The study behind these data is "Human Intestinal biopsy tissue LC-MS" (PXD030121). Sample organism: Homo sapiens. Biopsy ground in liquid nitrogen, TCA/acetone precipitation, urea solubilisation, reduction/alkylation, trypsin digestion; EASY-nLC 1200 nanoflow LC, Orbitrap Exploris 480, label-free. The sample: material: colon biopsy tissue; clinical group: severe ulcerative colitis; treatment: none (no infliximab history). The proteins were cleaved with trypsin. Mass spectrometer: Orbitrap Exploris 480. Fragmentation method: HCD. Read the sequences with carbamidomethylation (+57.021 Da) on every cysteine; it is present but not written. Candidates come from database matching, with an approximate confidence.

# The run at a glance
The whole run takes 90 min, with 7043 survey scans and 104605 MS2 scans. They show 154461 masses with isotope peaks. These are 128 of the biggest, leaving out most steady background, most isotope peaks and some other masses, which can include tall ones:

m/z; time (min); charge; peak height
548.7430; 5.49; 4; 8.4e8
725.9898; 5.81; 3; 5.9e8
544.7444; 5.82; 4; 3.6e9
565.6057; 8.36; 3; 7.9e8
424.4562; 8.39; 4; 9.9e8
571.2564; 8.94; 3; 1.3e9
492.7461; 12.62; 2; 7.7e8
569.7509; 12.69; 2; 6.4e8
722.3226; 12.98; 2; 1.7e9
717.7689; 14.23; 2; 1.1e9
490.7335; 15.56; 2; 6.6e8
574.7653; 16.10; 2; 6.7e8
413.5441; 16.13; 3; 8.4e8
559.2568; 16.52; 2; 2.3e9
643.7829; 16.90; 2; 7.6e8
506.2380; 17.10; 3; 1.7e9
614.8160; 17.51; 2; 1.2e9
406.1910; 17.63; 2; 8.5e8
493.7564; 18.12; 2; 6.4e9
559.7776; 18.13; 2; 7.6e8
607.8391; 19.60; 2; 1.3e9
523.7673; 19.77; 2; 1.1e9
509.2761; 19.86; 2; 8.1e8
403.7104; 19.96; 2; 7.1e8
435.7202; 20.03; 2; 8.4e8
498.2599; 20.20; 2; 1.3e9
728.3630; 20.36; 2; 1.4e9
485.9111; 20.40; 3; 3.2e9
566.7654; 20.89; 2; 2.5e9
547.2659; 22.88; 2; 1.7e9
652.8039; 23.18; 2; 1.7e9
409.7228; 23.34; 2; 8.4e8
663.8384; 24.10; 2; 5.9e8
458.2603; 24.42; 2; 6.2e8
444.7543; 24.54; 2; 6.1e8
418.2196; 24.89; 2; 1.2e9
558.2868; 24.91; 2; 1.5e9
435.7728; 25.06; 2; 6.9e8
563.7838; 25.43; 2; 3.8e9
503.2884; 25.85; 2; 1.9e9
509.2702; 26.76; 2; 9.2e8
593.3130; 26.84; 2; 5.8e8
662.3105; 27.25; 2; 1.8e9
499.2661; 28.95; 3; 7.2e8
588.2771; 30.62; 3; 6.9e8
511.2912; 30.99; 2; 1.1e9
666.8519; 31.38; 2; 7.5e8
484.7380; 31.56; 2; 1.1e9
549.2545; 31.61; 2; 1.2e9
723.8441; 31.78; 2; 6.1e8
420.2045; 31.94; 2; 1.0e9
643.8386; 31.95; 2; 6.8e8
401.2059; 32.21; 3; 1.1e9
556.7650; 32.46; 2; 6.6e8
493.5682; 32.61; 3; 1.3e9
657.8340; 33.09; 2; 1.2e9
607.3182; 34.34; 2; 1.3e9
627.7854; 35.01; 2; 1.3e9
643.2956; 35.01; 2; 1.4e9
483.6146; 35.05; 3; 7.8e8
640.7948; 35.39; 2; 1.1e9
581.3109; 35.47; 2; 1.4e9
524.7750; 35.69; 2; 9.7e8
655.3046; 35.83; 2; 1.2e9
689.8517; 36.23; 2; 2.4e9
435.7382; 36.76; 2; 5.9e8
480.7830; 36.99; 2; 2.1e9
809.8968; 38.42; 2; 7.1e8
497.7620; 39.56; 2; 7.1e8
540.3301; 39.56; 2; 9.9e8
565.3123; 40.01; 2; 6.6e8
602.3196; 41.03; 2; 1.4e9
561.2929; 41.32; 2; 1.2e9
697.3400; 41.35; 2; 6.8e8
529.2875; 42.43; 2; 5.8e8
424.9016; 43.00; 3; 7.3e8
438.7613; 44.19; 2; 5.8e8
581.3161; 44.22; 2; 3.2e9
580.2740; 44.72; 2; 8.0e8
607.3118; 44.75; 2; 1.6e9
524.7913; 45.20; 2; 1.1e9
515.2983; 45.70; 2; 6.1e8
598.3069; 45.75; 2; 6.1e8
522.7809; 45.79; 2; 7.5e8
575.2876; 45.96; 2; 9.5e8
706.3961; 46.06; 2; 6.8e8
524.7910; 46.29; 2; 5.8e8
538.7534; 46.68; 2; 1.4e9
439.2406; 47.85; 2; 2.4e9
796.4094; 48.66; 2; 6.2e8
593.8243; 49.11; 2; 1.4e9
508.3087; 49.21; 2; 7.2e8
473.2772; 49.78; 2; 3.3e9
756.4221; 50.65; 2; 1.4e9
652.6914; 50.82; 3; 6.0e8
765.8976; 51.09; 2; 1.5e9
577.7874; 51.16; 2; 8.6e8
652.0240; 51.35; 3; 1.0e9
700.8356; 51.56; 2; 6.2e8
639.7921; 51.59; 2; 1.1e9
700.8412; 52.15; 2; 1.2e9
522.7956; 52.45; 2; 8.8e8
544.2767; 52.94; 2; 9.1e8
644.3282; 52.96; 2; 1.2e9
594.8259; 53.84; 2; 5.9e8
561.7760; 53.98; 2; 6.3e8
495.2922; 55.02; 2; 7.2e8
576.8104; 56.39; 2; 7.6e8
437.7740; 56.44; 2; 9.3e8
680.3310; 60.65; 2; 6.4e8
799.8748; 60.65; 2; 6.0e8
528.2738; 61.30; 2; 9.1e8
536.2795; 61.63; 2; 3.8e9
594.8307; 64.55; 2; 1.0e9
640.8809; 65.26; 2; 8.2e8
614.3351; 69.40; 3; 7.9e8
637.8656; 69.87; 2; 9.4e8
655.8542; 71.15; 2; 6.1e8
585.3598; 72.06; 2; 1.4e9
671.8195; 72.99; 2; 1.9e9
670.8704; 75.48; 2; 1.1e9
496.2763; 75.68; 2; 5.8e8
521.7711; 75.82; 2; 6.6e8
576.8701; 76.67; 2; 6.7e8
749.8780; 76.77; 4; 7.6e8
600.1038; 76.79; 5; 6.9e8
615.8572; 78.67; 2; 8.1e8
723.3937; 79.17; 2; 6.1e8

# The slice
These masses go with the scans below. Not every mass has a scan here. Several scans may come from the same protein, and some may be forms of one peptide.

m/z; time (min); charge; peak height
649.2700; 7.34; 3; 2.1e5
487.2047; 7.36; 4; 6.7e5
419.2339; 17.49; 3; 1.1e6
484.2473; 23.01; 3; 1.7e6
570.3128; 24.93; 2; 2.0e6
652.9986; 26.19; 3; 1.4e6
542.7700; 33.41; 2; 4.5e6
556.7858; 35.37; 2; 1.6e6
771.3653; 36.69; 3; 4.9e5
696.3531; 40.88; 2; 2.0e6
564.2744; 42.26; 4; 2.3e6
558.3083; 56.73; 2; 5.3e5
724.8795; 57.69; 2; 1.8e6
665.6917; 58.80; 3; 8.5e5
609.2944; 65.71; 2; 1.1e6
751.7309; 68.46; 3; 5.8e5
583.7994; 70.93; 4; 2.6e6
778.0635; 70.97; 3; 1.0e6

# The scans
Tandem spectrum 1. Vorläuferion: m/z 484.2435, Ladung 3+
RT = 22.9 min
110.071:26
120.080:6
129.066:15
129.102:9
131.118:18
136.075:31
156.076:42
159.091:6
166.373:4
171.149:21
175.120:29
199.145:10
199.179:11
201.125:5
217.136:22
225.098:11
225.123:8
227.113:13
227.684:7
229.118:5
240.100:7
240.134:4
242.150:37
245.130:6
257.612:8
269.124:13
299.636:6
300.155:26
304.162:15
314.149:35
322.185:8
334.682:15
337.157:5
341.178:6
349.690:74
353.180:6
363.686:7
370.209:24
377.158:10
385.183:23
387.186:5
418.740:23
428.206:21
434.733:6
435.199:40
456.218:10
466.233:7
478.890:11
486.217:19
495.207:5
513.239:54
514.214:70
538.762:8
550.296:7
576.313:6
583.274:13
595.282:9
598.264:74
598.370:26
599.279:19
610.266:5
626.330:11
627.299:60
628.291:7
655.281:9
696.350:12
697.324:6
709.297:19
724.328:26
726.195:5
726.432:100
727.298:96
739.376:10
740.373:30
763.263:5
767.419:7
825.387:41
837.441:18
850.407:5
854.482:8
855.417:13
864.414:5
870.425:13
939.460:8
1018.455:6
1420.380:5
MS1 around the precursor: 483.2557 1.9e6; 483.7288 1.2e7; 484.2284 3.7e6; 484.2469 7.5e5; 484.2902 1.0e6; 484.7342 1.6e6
Peptide: VVSHCLELGAASAH
Assignment confidence: 99%
Explained peaks:
156.08	y(1)
227.11	y(2)
314.15	y(3)
385.18	y(4)
456.22	y(5)
513.24	y(6)
626.33	y(7)
434.73	y(9)++
199.15	b(2)
583.27	b(5)
696.35	b(6)
825.39	b(7)
171.15	a(2)
110.07	immonium H

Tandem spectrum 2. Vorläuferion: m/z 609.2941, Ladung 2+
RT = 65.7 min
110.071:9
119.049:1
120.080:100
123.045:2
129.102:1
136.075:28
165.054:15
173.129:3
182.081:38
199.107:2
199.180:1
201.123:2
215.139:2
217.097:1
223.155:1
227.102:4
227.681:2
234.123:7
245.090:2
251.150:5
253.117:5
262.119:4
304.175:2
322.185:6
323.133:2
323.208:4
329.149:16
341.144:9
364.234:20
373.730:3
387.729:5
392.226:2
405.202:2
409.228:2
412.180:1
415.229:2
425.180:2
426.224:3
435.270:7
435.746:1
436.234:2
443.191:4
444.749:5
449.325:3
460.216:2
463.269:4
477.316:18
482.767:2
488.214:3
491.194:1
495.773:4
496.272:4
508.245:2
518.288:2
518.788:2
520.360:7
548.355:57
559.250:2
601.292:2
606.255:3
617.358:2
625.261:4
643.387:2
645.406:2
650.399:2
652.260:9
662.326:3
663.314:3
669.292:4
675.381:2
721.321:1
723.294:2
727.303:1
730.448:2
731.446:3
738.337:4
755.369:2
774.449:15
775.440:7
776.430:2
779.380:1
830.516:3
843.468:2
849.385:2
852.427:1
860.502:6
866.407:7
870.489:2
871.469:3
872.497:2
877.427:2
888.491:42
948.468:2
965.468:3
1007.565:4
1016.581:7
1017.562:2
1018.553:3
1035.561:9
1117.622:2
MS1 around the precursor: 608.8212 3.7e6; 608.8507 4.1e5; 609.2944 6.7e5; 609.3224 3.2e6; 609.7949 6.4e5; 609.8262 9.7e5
Peptide: SPYNYLQVAY
Assignment confidence: 65%
Explained peaks:
182.08	y(1)
253.12	y(2)
625.26	b(5)
738.34	b(6)
866.41	b(7)
965.47	b(8)
721.32	b(6)-NH3
849.39	b(7)-NH3
136.08	immonium Y

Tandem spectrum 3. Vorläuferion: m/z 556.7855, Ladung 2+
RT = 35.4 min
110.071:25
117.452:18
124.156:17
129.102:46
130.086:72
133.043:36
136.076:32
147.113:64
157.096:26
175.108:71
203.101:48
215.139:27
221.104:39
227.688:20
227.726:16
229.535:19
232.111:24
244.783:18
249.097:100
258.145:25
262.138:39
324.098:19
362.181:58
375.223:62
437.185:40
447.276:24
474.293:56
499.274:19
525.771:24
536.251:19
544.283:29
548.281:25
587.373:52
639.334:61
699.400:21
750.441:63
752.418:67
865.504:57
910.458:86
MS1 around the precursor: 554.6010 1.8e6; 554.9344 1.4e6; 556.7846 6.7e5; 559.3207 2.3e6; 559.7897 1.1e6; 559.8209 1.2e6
Peptide: TTCYLVIDK
Assignment confidence: 99%
Explained peaks:
147.11	y(1)
262.14	y(2)
375.22	y(3)
474.29	y(4)
587.37	y(5)
750.44	y(6)
910.46	y(7)
203.10	b(2)
129.10	y(1)-H2O
130.09	y(1)-NH3
175.11	a(2)
548.28	parent-NH3++
324.10	internal CY
437.19	internal CYL
536.25	internal CYLV
133.04	immonium C(cam)
136.08	immonium Y

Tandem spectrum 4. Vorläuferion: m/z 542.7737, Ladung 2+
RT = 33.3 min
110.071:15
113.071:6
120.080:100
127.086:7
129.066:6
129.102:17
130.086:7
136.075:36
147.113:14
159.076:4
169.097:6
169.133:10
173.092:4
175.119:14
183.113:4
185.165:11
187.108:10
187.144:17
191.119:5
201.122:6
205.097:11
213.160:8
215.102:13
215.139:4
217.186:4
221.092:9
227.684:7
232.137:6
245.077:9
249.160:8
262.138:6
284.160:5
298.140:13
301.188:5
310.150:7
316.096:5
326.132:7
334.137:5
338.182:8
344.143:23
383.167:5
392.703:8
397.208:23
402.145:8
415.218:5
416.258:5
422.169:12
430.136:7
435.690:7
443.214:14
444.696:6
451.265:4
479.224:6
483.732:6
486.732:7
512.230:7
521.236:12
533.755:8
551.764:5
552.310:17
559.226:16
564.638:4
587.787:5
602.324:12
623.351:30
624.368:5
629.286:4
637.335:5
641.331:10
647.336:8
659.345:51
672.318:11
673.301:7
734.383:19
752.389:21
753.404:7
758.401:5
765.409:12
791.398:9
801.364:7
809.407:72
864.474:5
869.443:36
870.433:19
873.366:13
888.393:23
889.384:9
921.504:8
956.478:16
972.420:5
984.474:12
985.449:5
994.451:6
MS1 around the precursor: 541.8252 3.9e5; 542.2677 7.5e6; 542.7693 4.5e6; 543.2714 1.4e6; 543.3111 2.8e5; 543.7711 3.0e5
Peptide: GAFGEATLYR
Assignment confidence: 99%
Explained peaks:
175.12	y(1)
338.18	y(2)
451.27	y(3)
552.31	y(4)
623.35	y(5)
752.39	y(6)
809.41	y(7)
956.48	y(8)
129.07	b(2)
734.38	y(6)-H2O
791.40	y(7)-H2O
334.14	internal FGE
415.22	internal EATL
120.08	immonium F
136.08	immonium Y

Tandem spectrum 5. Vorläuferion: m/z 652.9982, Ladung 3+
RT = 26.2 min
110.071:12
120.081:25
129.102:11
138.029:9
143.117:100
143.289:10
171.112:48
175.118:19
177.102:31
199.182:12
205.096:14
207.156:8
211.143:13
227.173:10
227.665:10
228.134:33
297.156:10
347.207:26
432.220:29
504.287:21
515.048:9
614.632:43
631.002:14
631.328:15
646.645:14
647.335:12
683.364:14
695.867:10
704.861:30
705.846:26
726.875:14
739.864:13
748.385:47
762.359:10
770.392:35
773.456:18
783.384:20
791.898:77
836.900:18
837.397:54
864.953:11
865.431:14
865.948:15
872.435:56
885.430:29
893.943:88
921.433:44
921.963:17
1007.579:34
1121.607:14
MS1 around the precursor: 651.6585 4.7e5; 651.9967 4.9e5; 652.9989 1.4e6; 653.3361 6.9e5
Peptide: AVGFSSGTENPHGVK[Carbamyl]AVTR
Assignment confidence: 55%
Explained peaks:
175.12	y(1)
773.46	y(7)
1007.58	y(9)
504.29	y(9)++
1121.61	y(10)
704.86	y(13)++
748.39	y(14)++
865.43	y(16)++
893.94	y(17)++
171.11	b(2)
228.13	b(3)
791.90	b(16)++
695.87	y(13)-H2O++
739.86	y(14)-NH3++
885.43	y(17)-NH3++
783.38	b(16)-NH3++
143.12	a(2)
647.34	parent-NH3+++
177.10	internal GF-CO
205.10	internal GF
110.07	immonium H
120.08	immonium F

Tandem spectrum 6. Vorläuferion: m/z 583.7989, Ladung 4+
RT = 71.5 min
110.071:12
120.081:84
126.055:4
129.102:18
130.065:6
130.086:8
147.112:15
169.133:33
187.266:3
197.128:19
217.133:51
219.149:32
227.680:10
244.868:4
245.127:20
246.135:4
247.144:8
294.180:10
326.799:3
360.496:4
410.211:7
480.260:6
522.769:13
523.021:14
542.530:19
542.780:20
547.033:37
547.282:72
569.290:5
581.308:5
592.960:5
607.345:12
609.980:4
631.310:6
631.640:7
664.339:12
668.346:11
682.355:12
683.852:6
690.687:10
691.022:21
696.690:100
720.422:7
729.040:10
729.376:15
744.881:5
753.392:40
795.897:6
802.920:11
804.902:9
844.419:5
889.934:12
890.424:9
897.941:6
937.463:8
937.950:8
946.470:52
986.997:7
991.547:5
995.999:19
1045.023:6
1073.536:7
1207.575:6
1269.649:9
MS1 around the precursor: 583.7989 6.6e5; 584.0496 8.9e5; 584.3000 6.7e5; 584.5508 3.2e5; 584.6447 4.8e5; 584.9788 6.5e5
Peptide: FPPVLLRPGEEYDHTTWFK
Assignment confidence: 99%
Explained peaks:
147.11	y(1)
294.18	y(2)
480.26	y(3)
581.31	y(4)
682.36	y(5)
410.21	y(6)++
889.93	y(14)++
946.47	y(15)++
631.31	y(15)+++
996.00	y(16)++
664.34	y(16)+++
696.69	y(17)+++
522.77	y(17)++++
729.04	y(18)+++
547.03	y(18)++++
245.13	b(2)
129.10	y(1)-H2O
130.09	y(1)-NH3
937.46	y(15)-H2O++
937.95	y(15)-NH3++
987.00	y(16)-H2O++
217.13	a(2)
169.13	internal PV-CO
197.13	internal PV
110.07	immonium H
120.08	immonium F
523.02	y(17)++++ 13C
547.28	y(18)++++ 13C
631.64	y(15)+++ 13C
729.38	y(18)+++ 13C

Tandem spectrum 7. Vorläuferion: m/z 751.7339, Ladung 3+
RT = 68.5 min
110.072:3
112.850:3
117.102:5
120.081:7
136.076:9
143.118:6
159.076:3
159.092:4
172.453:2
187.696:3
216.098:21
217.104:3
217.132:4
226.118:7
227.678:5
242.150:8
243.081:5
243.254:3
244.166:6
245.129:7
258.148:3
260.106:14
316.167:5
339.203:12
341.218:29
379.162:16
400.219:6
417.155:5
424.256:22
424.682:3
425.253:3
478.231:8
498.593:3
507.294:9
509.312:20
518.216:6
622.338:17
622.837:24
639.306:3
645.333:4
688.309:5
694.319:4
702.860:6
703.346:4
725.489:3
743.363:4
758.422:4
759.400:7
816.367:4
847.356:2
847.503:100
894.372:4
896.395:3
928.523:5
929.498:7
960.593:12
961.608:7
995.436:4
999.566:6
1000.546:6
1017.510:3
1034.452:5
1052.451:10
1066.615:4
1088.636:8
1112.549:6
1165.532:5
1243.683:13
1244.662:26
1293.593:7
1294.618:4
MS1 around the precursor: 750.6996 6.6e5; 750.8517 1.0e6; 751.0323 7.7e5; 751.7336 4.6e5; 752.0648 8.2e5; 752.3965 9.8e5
Peptide: SQYVCQQTGLQIPQLPAPPK
Assignment confidence: 90%
Explained peaks:
244.17	y(2)
341.22	y(3)
509.31	y(5)
847.50	y(8)
424.26	y(8)++
960.59	y(9)
1088.64	y(10)
216.10	b(2)
379.16	b(3)
478.23	b(4)
894.37	b(7)
995.44	b(8)
1052.45	b(9)
1165.53	b(10)
1293.59	b(11)
929.50	y(17)-NH3++
159.08	internal TG
226.12	internal PQ
242.15	internal LQ
260.11	internal VC
339.20	internal QIP
400.22	internal QTGL
417.16	internal CQQ
507.29	internal PQLPA
136.08	immonium Y

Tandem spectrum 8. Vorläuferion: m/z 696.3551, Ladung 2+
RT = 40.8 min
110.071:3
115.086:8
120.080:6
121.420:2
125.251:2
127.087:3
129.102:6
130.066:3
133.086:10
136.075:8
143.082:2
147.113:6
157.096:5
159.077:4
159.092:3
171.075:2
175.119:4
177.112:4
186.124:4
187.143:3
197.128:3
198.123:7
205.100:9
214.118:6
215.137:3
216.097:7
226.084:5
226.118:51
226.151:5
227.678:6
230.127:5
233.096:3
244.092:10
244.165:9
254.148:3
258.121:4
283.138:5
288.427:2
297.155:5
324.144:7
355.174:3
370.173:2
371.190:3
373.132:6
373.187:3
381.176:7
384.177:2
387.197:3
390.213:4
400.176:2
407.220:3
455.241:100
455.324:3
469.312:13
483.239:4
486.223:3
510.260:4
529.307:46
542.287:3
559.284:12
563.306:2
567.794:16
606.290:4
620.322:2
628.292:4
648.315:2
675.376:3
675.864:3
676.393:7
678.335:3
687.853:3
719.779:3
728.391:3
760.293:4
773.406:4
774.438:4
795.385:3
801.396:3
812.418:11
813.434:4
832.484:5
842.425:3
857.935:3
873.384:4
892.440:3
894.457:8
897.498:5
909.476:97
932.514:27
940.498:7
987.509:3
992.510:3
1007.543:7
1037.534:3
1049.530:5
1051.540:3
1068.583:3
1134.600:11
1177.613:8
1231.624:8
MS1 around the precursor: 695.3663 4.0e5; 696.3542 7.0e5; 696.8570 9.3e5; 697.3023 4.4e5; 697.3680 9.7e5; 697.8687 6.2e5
Peptide: WAPQPPADPGSLR
Assignment confidence: 99%
Explained peaks:
175.12	y(1)
529.31	y(5)
812.42	y(8)
909.48	y(9)
455.24	y(9)++
1037.53	y(10)
1134.60	y(11)
567.79	y(11)++
258.12	b(2)
355.17	b(3)
483.24	b(4)
795.39	y(8)-NH3
892.44	y(9)-NH3
510.26	y(10)-H2O++
559.28	y(11)-NH3++
230.13	a(2)
687.85	parent-NH3++
198.12	internal PQ-CO
226.12	internal PQ
297.16	internal APQ
381.18	internal PPAD
606.29	internal PQPPAD
159.09	immonium W

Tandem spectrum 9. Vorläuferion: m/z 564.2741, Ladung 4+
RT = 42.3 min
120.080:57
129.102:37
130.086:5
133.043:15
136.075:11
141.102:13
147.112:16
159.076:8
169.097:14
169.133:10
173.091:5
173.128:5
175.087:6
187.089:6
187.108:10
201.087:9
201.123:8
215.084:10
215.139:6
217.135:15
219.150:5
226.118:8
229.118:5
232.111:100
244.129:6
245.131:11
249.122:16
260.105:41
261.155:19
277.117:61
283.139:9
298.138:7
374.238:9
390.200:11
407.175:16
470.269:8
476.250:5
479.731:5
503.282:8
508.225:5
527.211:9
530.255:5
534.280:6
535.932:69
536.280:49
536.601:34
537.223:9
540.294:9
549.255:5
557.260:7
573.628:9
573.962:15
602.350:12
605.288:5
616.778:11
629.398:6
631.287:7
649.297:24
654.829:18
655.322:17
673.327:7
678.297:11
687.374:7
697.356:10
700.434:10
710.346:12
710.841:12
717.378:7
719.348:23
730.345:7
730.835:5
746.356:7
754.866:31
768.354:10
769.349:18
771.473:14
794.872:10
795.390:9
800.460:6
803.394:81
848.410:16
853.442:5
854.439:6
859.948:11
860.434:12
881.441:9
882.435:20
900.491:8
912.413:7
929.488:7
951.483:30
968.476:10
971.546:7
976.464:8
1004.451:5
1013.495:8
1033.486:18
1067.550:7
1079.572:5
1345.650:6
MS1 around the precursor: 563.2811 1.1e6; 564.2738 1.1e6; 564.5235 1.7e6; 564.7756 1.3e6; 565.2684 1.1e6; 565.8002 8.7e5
Peptide: CVFELPAENDKPHDVEINK
Assignment confidence: 99%
Explained peaks:
147.11	y(1)
261.16	y(2)
374.24	y(3)
503.28	y(4)
602.35	y(5)
717.38	y(6)
854.44	y(7)
951.48	y(8)
476.25	y(8)++
1079.57	y(9)
540.29	y(9)++
654.83	y(11)++
719.35	y(12)++
754.87	y(13)++
803.39	y(14)++
535.93	y(14)+++
859.95	y(15)++
573.63	y(15)+++
260.11	b(2)
407.18	b(3)
649.30	b(5)
746.36	b(6)
769.35	b(13)++
129.10	y(1)-H2O
130.09	y(1)-NH3
244.13	y(2)-NH3
710.35	y(12)-H2O++
710.84	y(12)-NH3++
794.87	y(14)-NH3++
631.29	b(5)-H2O
133.04	a(1)
232.11	a(2)
141.10	internal PA-CO
169.10	internal PA
173.09	internal AE-CO
201.09	internal AE
201.12	internal VE-CO
229.12	internal VE
249.12	internal FE-CO
277.12	internal FE
298.14	internal PAE
390.20	internal FEL
527.21	internal PAEND
120.08	immonium F
573.96	y(15)+++ 13C

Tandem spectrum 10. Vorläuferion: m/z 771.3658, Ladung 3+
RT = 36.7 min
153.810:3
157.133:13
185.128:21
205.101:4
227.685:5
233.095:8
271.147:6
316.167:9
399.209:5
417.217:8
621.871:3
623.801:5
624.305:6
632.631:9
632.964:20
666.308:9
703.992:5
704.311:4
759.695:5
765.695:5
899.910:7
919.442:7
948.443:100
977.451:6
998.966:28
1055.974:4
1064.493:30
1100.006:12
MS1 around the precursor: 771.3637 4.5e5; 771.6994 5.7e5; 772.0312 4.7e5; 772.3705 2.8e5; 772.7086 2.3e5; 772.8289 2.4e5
Peptide: LAMTPTERPHGSDICTSWPR
Assignment confidence: 90%
Explained peaks:
919.44	y(7)
899.91	y(15)++
948.44	y(16)++
998.97	y(17)++
666.31	y(17)+++
1064.49	y(18)++
1100.01	y(19)++
185.13	b(2)
316.17	b(3)
417.22	b(4)
1055.97	y(18)-NH3++
399.21	b(4)-H2O
157.13	a(2)
765.70	parent-NH3+++
205.10	internal MT-CO
233.10	internal MT

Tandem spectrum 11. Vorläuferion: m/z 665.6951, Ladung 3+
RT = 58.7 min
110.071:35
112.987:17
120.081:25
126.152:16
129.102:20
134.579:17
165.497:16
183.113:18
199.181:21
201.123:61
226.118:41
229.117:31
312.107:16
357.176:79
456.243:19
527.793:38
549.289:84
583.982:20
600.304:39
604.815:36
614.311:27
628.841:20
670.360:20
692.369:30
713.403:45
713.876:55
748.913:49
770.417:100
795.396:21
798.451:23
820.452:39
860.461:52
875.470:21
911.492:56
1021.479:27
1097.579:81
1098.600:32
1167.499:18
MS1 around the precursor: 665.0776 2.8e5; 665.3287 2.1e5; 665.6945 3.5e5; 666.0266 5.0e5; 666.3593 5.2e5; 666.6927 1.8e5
Peptide: VEQVLSLEPQHELK[Carbamyl]FR
Assignment confidence: 30%
Explained peaks:
1097.58	y(8)
549.29	y(8)++
670.36	y(10)++
713.88	y(11)++
770.42	y(12)++
229.12	b(2)
357.18	b(3)
456.24	b(4)
604.82	y(9)-H2O++
875.47	y(14)-NH3++
201.12	a(2)
226.12	internal PQ
110.07	immonium H
120.08	immonium F

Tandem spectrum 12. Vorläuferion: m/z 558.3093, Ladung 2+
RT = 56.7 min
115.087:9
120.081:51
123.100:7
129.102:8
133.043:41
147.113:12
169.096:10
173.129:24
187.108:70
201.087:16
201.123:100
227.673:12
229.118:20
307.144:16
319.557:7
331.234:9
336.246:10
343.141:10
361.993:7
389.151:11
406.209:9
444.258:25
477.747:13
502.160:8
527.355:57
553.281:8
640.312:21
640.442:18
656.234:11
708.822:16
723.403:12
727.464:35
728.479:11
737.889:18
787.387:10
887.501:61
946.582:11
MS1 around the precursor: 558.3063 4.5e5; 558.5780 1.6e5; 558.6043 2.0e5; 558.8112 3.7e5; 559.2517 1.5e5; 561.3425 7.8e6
Peptide: DICSLPVLAK
Assignment confidence: 99%
Explained peaks:
147.11	y(1)
331.23	y(3)
527.36	y(5)
640.44	y(6)
727.46	y(7)
887.50	y(8)
444.26	y(8)++
229.12	b(2)
389.15	b(3)
129.10	y(1)-H2O
201.12	a(2)
133.04	immonium C(cam)

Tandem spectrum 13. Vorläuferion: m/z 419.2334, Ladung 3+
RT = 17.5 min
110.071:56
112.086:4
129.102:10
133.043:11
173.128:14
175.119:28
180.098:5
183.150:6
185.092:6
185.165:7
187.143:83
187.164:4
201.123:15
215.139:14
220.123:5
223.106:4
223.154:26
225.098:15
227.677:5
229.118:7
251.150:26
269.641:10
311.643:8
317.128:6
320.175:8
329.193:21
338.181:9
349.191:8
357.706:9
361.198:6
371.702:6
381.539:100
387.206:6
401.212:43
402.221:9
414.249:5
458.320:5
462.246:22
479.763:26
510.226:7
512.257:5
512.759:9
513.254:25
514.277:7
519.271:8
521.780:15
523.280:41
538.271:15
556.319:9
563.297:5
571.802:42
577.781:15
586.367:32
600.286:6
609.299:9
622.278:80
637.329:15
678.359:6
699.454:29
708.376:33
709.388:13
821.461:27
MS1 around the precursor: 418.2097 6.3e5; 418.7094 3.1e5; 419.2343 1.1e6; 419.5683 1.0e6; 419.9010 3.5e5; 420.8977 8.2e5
Peptide: LPSHLGLHPER
Assignment confidence: 99%
Explained peaks:
175.12	y(1)
401.21	y(3)
538.27	y(4)
269.64	y(4)++
708.38	y(6)
821.46	y(7)
479.76	y(8)++
320.18	y(8)+++
523.28	y(9)++
349.19	y(9)+++
571.80	y(10)++
381.54	y(10)+++
514.28	y(9)-H2O++
563.30	y(10)-NH3++
183.15	a(2)
338.18	internal SHL
110.07	immonium H
112.09	immonium R-NH3

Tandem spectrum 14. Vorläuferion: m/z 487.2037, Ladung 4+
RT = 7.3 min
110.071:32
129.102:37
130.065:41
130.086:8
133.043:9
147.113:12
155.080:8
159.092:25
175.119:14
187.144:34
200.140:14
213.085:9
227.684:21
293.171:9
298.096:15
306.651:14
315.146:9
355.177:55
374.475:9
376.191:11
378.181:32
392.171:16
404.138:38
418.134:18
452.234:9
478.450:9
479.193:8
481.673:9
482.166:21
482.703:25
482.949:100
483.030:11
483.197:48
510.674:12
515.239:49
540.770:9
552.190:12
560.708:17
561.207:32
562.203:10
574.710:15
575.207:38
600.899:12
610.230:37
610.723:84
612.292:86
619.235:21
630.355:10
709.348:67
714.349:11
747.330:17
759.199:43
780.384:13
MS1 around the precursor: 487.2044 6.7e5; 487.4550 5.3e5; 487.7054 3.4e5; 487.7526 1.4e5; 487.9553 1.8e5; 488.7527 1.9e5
Peptide: QECHCHAGWAPPHCAK
Assignment confidence: 90%
Explained peaks:
147.11	y(1)
378.18	y(3)
515.24	y(4)
612.29	y(5)
306.65	y(5)++
709.35	y(6)
355.18	y(6)++
780.38	y(7)
418.13	b(3)
619.24	b(10)++
129.10	y(1)-H2O
130.09	y(1)-NH3
200.14	y(2)-H2O
481.67	b(8)-H2O++
482.17	b(8)-NH3++
574.71	b(9)-H2O++
575.21	b(9)-NH3++
610.23	b(10)-H2O++
610.72	b(10)-NH3++
482.70	parent-H2O++++
482.95	parent-NH3++++
298.10	internal CH
315.15	internal AGW
110.07	immonium H
133.04	immonium C(cam)
159.09	immonium W
483.20	parent-NH3++++ 13C

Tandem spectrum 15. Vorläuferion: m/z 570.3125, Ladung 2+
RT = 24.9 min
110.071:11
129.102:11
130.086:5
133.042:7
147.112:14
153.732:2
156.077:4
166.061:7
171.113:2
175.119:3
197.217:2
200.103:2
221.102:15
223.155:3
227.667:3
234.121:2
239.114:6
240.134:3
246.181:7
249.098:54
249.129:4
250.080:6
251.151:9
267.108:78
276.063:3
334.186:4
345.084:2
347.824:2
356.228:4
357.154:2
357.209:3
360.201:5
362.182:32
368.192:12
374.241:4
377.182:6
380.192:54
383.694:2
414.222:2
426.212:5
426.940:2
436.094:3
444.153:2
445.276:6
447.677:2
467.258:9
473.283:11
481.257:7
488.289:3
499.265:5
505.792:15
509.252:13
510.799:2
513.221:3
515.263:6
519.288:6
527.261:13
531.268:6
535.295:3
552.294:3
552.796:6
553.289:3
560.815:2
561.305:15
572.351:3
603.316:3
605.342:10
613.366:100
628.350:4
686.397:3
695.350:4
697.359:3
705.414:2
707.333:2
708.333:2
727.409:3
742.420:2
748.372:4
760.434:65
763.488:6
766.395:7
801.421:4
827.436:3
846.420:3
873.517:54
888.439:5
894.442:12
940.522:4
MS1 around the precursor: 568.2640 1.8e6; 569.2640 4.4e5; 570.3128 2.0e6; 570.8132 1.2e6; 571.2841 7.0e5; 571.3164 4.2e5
Peptide: EHLFPAAQVK
Assignment confidence: 99%
Explained peaks:
147.11	y(1)
246.18	y(2)
374.24	y(3)
445.28	y(4)
613.37	y(6)
760.43	y(7)
873.52	y(8)
505.79	y(9)++
267.11	b(2)
380.19	b(3)
527.26	b(4)
695.35	b(6)
383.69	b(7)++
894.44	b(8)
129.10	y(1)-H2O
130.09	y(1)-NH3
356.23	y(3)-H2O
357.21	y(3)-NH3
249.10	b(2)-H2O
362.18	b(3)-H2O
509.25	b(4)-H2O
748.37	b(7)-H2O
239.11	a(2)
499.27	a(4)
561.31	parent-H2O++
200.10	internal AQ
223.16	internal HL-CO
240.13	internal PAA
251.15	internal HL
368.19	internal PAAQ
467.26	internal PAAQV
110.07	immonium H

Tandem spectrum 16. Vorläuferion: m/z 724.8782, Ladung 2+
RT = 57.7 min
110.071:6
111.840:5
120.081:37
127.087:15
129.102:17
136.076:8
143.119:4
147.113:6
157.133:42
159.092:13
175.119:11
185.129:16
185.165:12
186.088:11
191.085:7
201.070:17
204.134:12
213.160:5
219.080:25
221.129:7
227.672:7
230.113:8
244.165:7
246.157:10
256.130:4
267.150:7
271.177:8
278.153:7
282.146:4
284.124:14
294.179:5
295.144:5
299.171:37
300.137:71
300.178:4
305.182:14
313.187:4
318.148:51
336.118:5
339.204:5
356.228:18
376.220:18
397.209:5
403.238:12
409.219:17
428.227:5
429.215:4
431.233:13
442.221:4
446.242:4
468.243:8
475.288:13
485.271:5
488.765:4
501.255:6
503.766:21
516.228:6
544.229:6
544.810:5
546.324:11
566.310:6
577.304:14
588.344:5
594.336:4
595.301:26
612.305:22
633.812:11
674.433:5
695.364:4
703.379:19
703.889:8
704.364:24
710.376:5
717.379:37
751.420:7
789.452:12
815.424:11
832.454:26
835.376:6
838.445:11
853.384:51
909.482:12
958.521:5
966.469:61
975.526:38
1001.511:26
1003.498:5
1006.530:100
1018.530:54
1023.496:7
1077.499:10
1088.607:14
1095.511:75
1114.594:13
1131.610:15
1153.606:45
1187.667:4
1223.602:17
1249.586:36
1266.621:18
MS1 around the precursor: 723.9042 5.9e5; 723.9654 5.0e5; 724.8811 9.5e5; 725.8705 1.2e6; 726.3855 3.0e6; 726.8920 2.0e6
Peptide: MSVIWDK[Carbamyl]AVATGK
Assignment confidence: 90%
Explained peaks:
147.11	y(1)
204.13	y(2)
305.18	y(3)
376.22	y(4)
475.29	y(5)
546.32	y(6)
832.45	y(8)
1018.53	y(9)
1131.61	y(10)
566.31	y(10)++
219.08	b(2)
318.15	b(3)
431.23	b(4)
129.10	y(1)-H2O
815.42	y(8)-NH3
1001.51	y(9)-NH3
501.26	y(9)-NH3++
1114.59	y(10)-NH3
201.07	b(2)-H2O
300.14	b(3)-H2O
191.09	a(2)
403.24	a(4)
230.11	internal ATG
159.09	immonium W

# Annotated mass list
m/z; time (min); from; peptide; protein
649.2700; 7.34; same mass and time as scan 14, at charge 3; QECHCHAGWAPPHCAK; ADAM8
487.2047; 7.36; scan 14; QECHCHAGWAPPHCAK; ADAM8
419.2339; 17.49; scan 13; LPSHLGLHPER; ADAM8
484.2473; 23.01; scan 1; VVSHCLELGAASAH; HSD11B1
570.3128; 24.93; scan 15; EHLFPAAQVK; ACADS
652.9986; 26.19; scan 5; AVGFSSGTENPHGVK[Carbamyl]AVTR (uncertain); P3H1, if the peptide is right
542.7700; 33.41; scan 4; GAFGEATLYR; NEK9
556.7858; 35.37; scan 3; TTCYLVIDK; AOAH
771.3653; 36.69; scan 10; LAMTPTERPHGSDICTSWPR; NEK9
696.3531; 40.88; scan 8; WAPQPPADPGSLR; CD177
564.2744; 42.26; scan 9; CVFELPAENDKPHDVEINK; VAPB
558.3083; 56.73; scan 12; DICSLPVLAK; AOAH
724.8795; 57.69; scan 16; MSVIWDK[Carbamyl]AVATGK; DPYSL3 (or a close relative)
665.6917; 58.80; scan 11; VEQVLSLEPQHELK[Carbamyl]FR (only a guess); VAPB, if the peptide is right
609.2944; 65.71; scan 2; SPYNYLQVAY (uncertain); P3H1, if the peptide is right
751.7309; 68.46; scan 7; SQYVCQQTGLQIPQLPAPPK; MICOS13
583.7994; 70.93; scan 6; FPPVLLRPGEEYDHTTWFK; GALM
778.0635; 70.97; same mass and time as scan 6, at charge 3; FPPVLLRPGEEYDHTTWFK; GALM

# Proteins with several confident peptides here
- Scans 3 and 12: 2 peptides of Acyloxyacyl hydrolase (AOAH, P28039). These scans cover residues 81-89 and 158-167 of its 575 residues.
- Scans 4 and 10: 2 peptides of Serine/threonine-protein kinase Nek9 (NEK9, Q8TD19). These scans cover residues 61-70 and 682-701 of its 979 residues.
- Scans 13 and 14: 2 peptides of Disintegrin and metalloproteinase domain-containing protein 8 (ADAM8, P78325). These scans cover residues 46-56 and 627-642 of its 824 residues.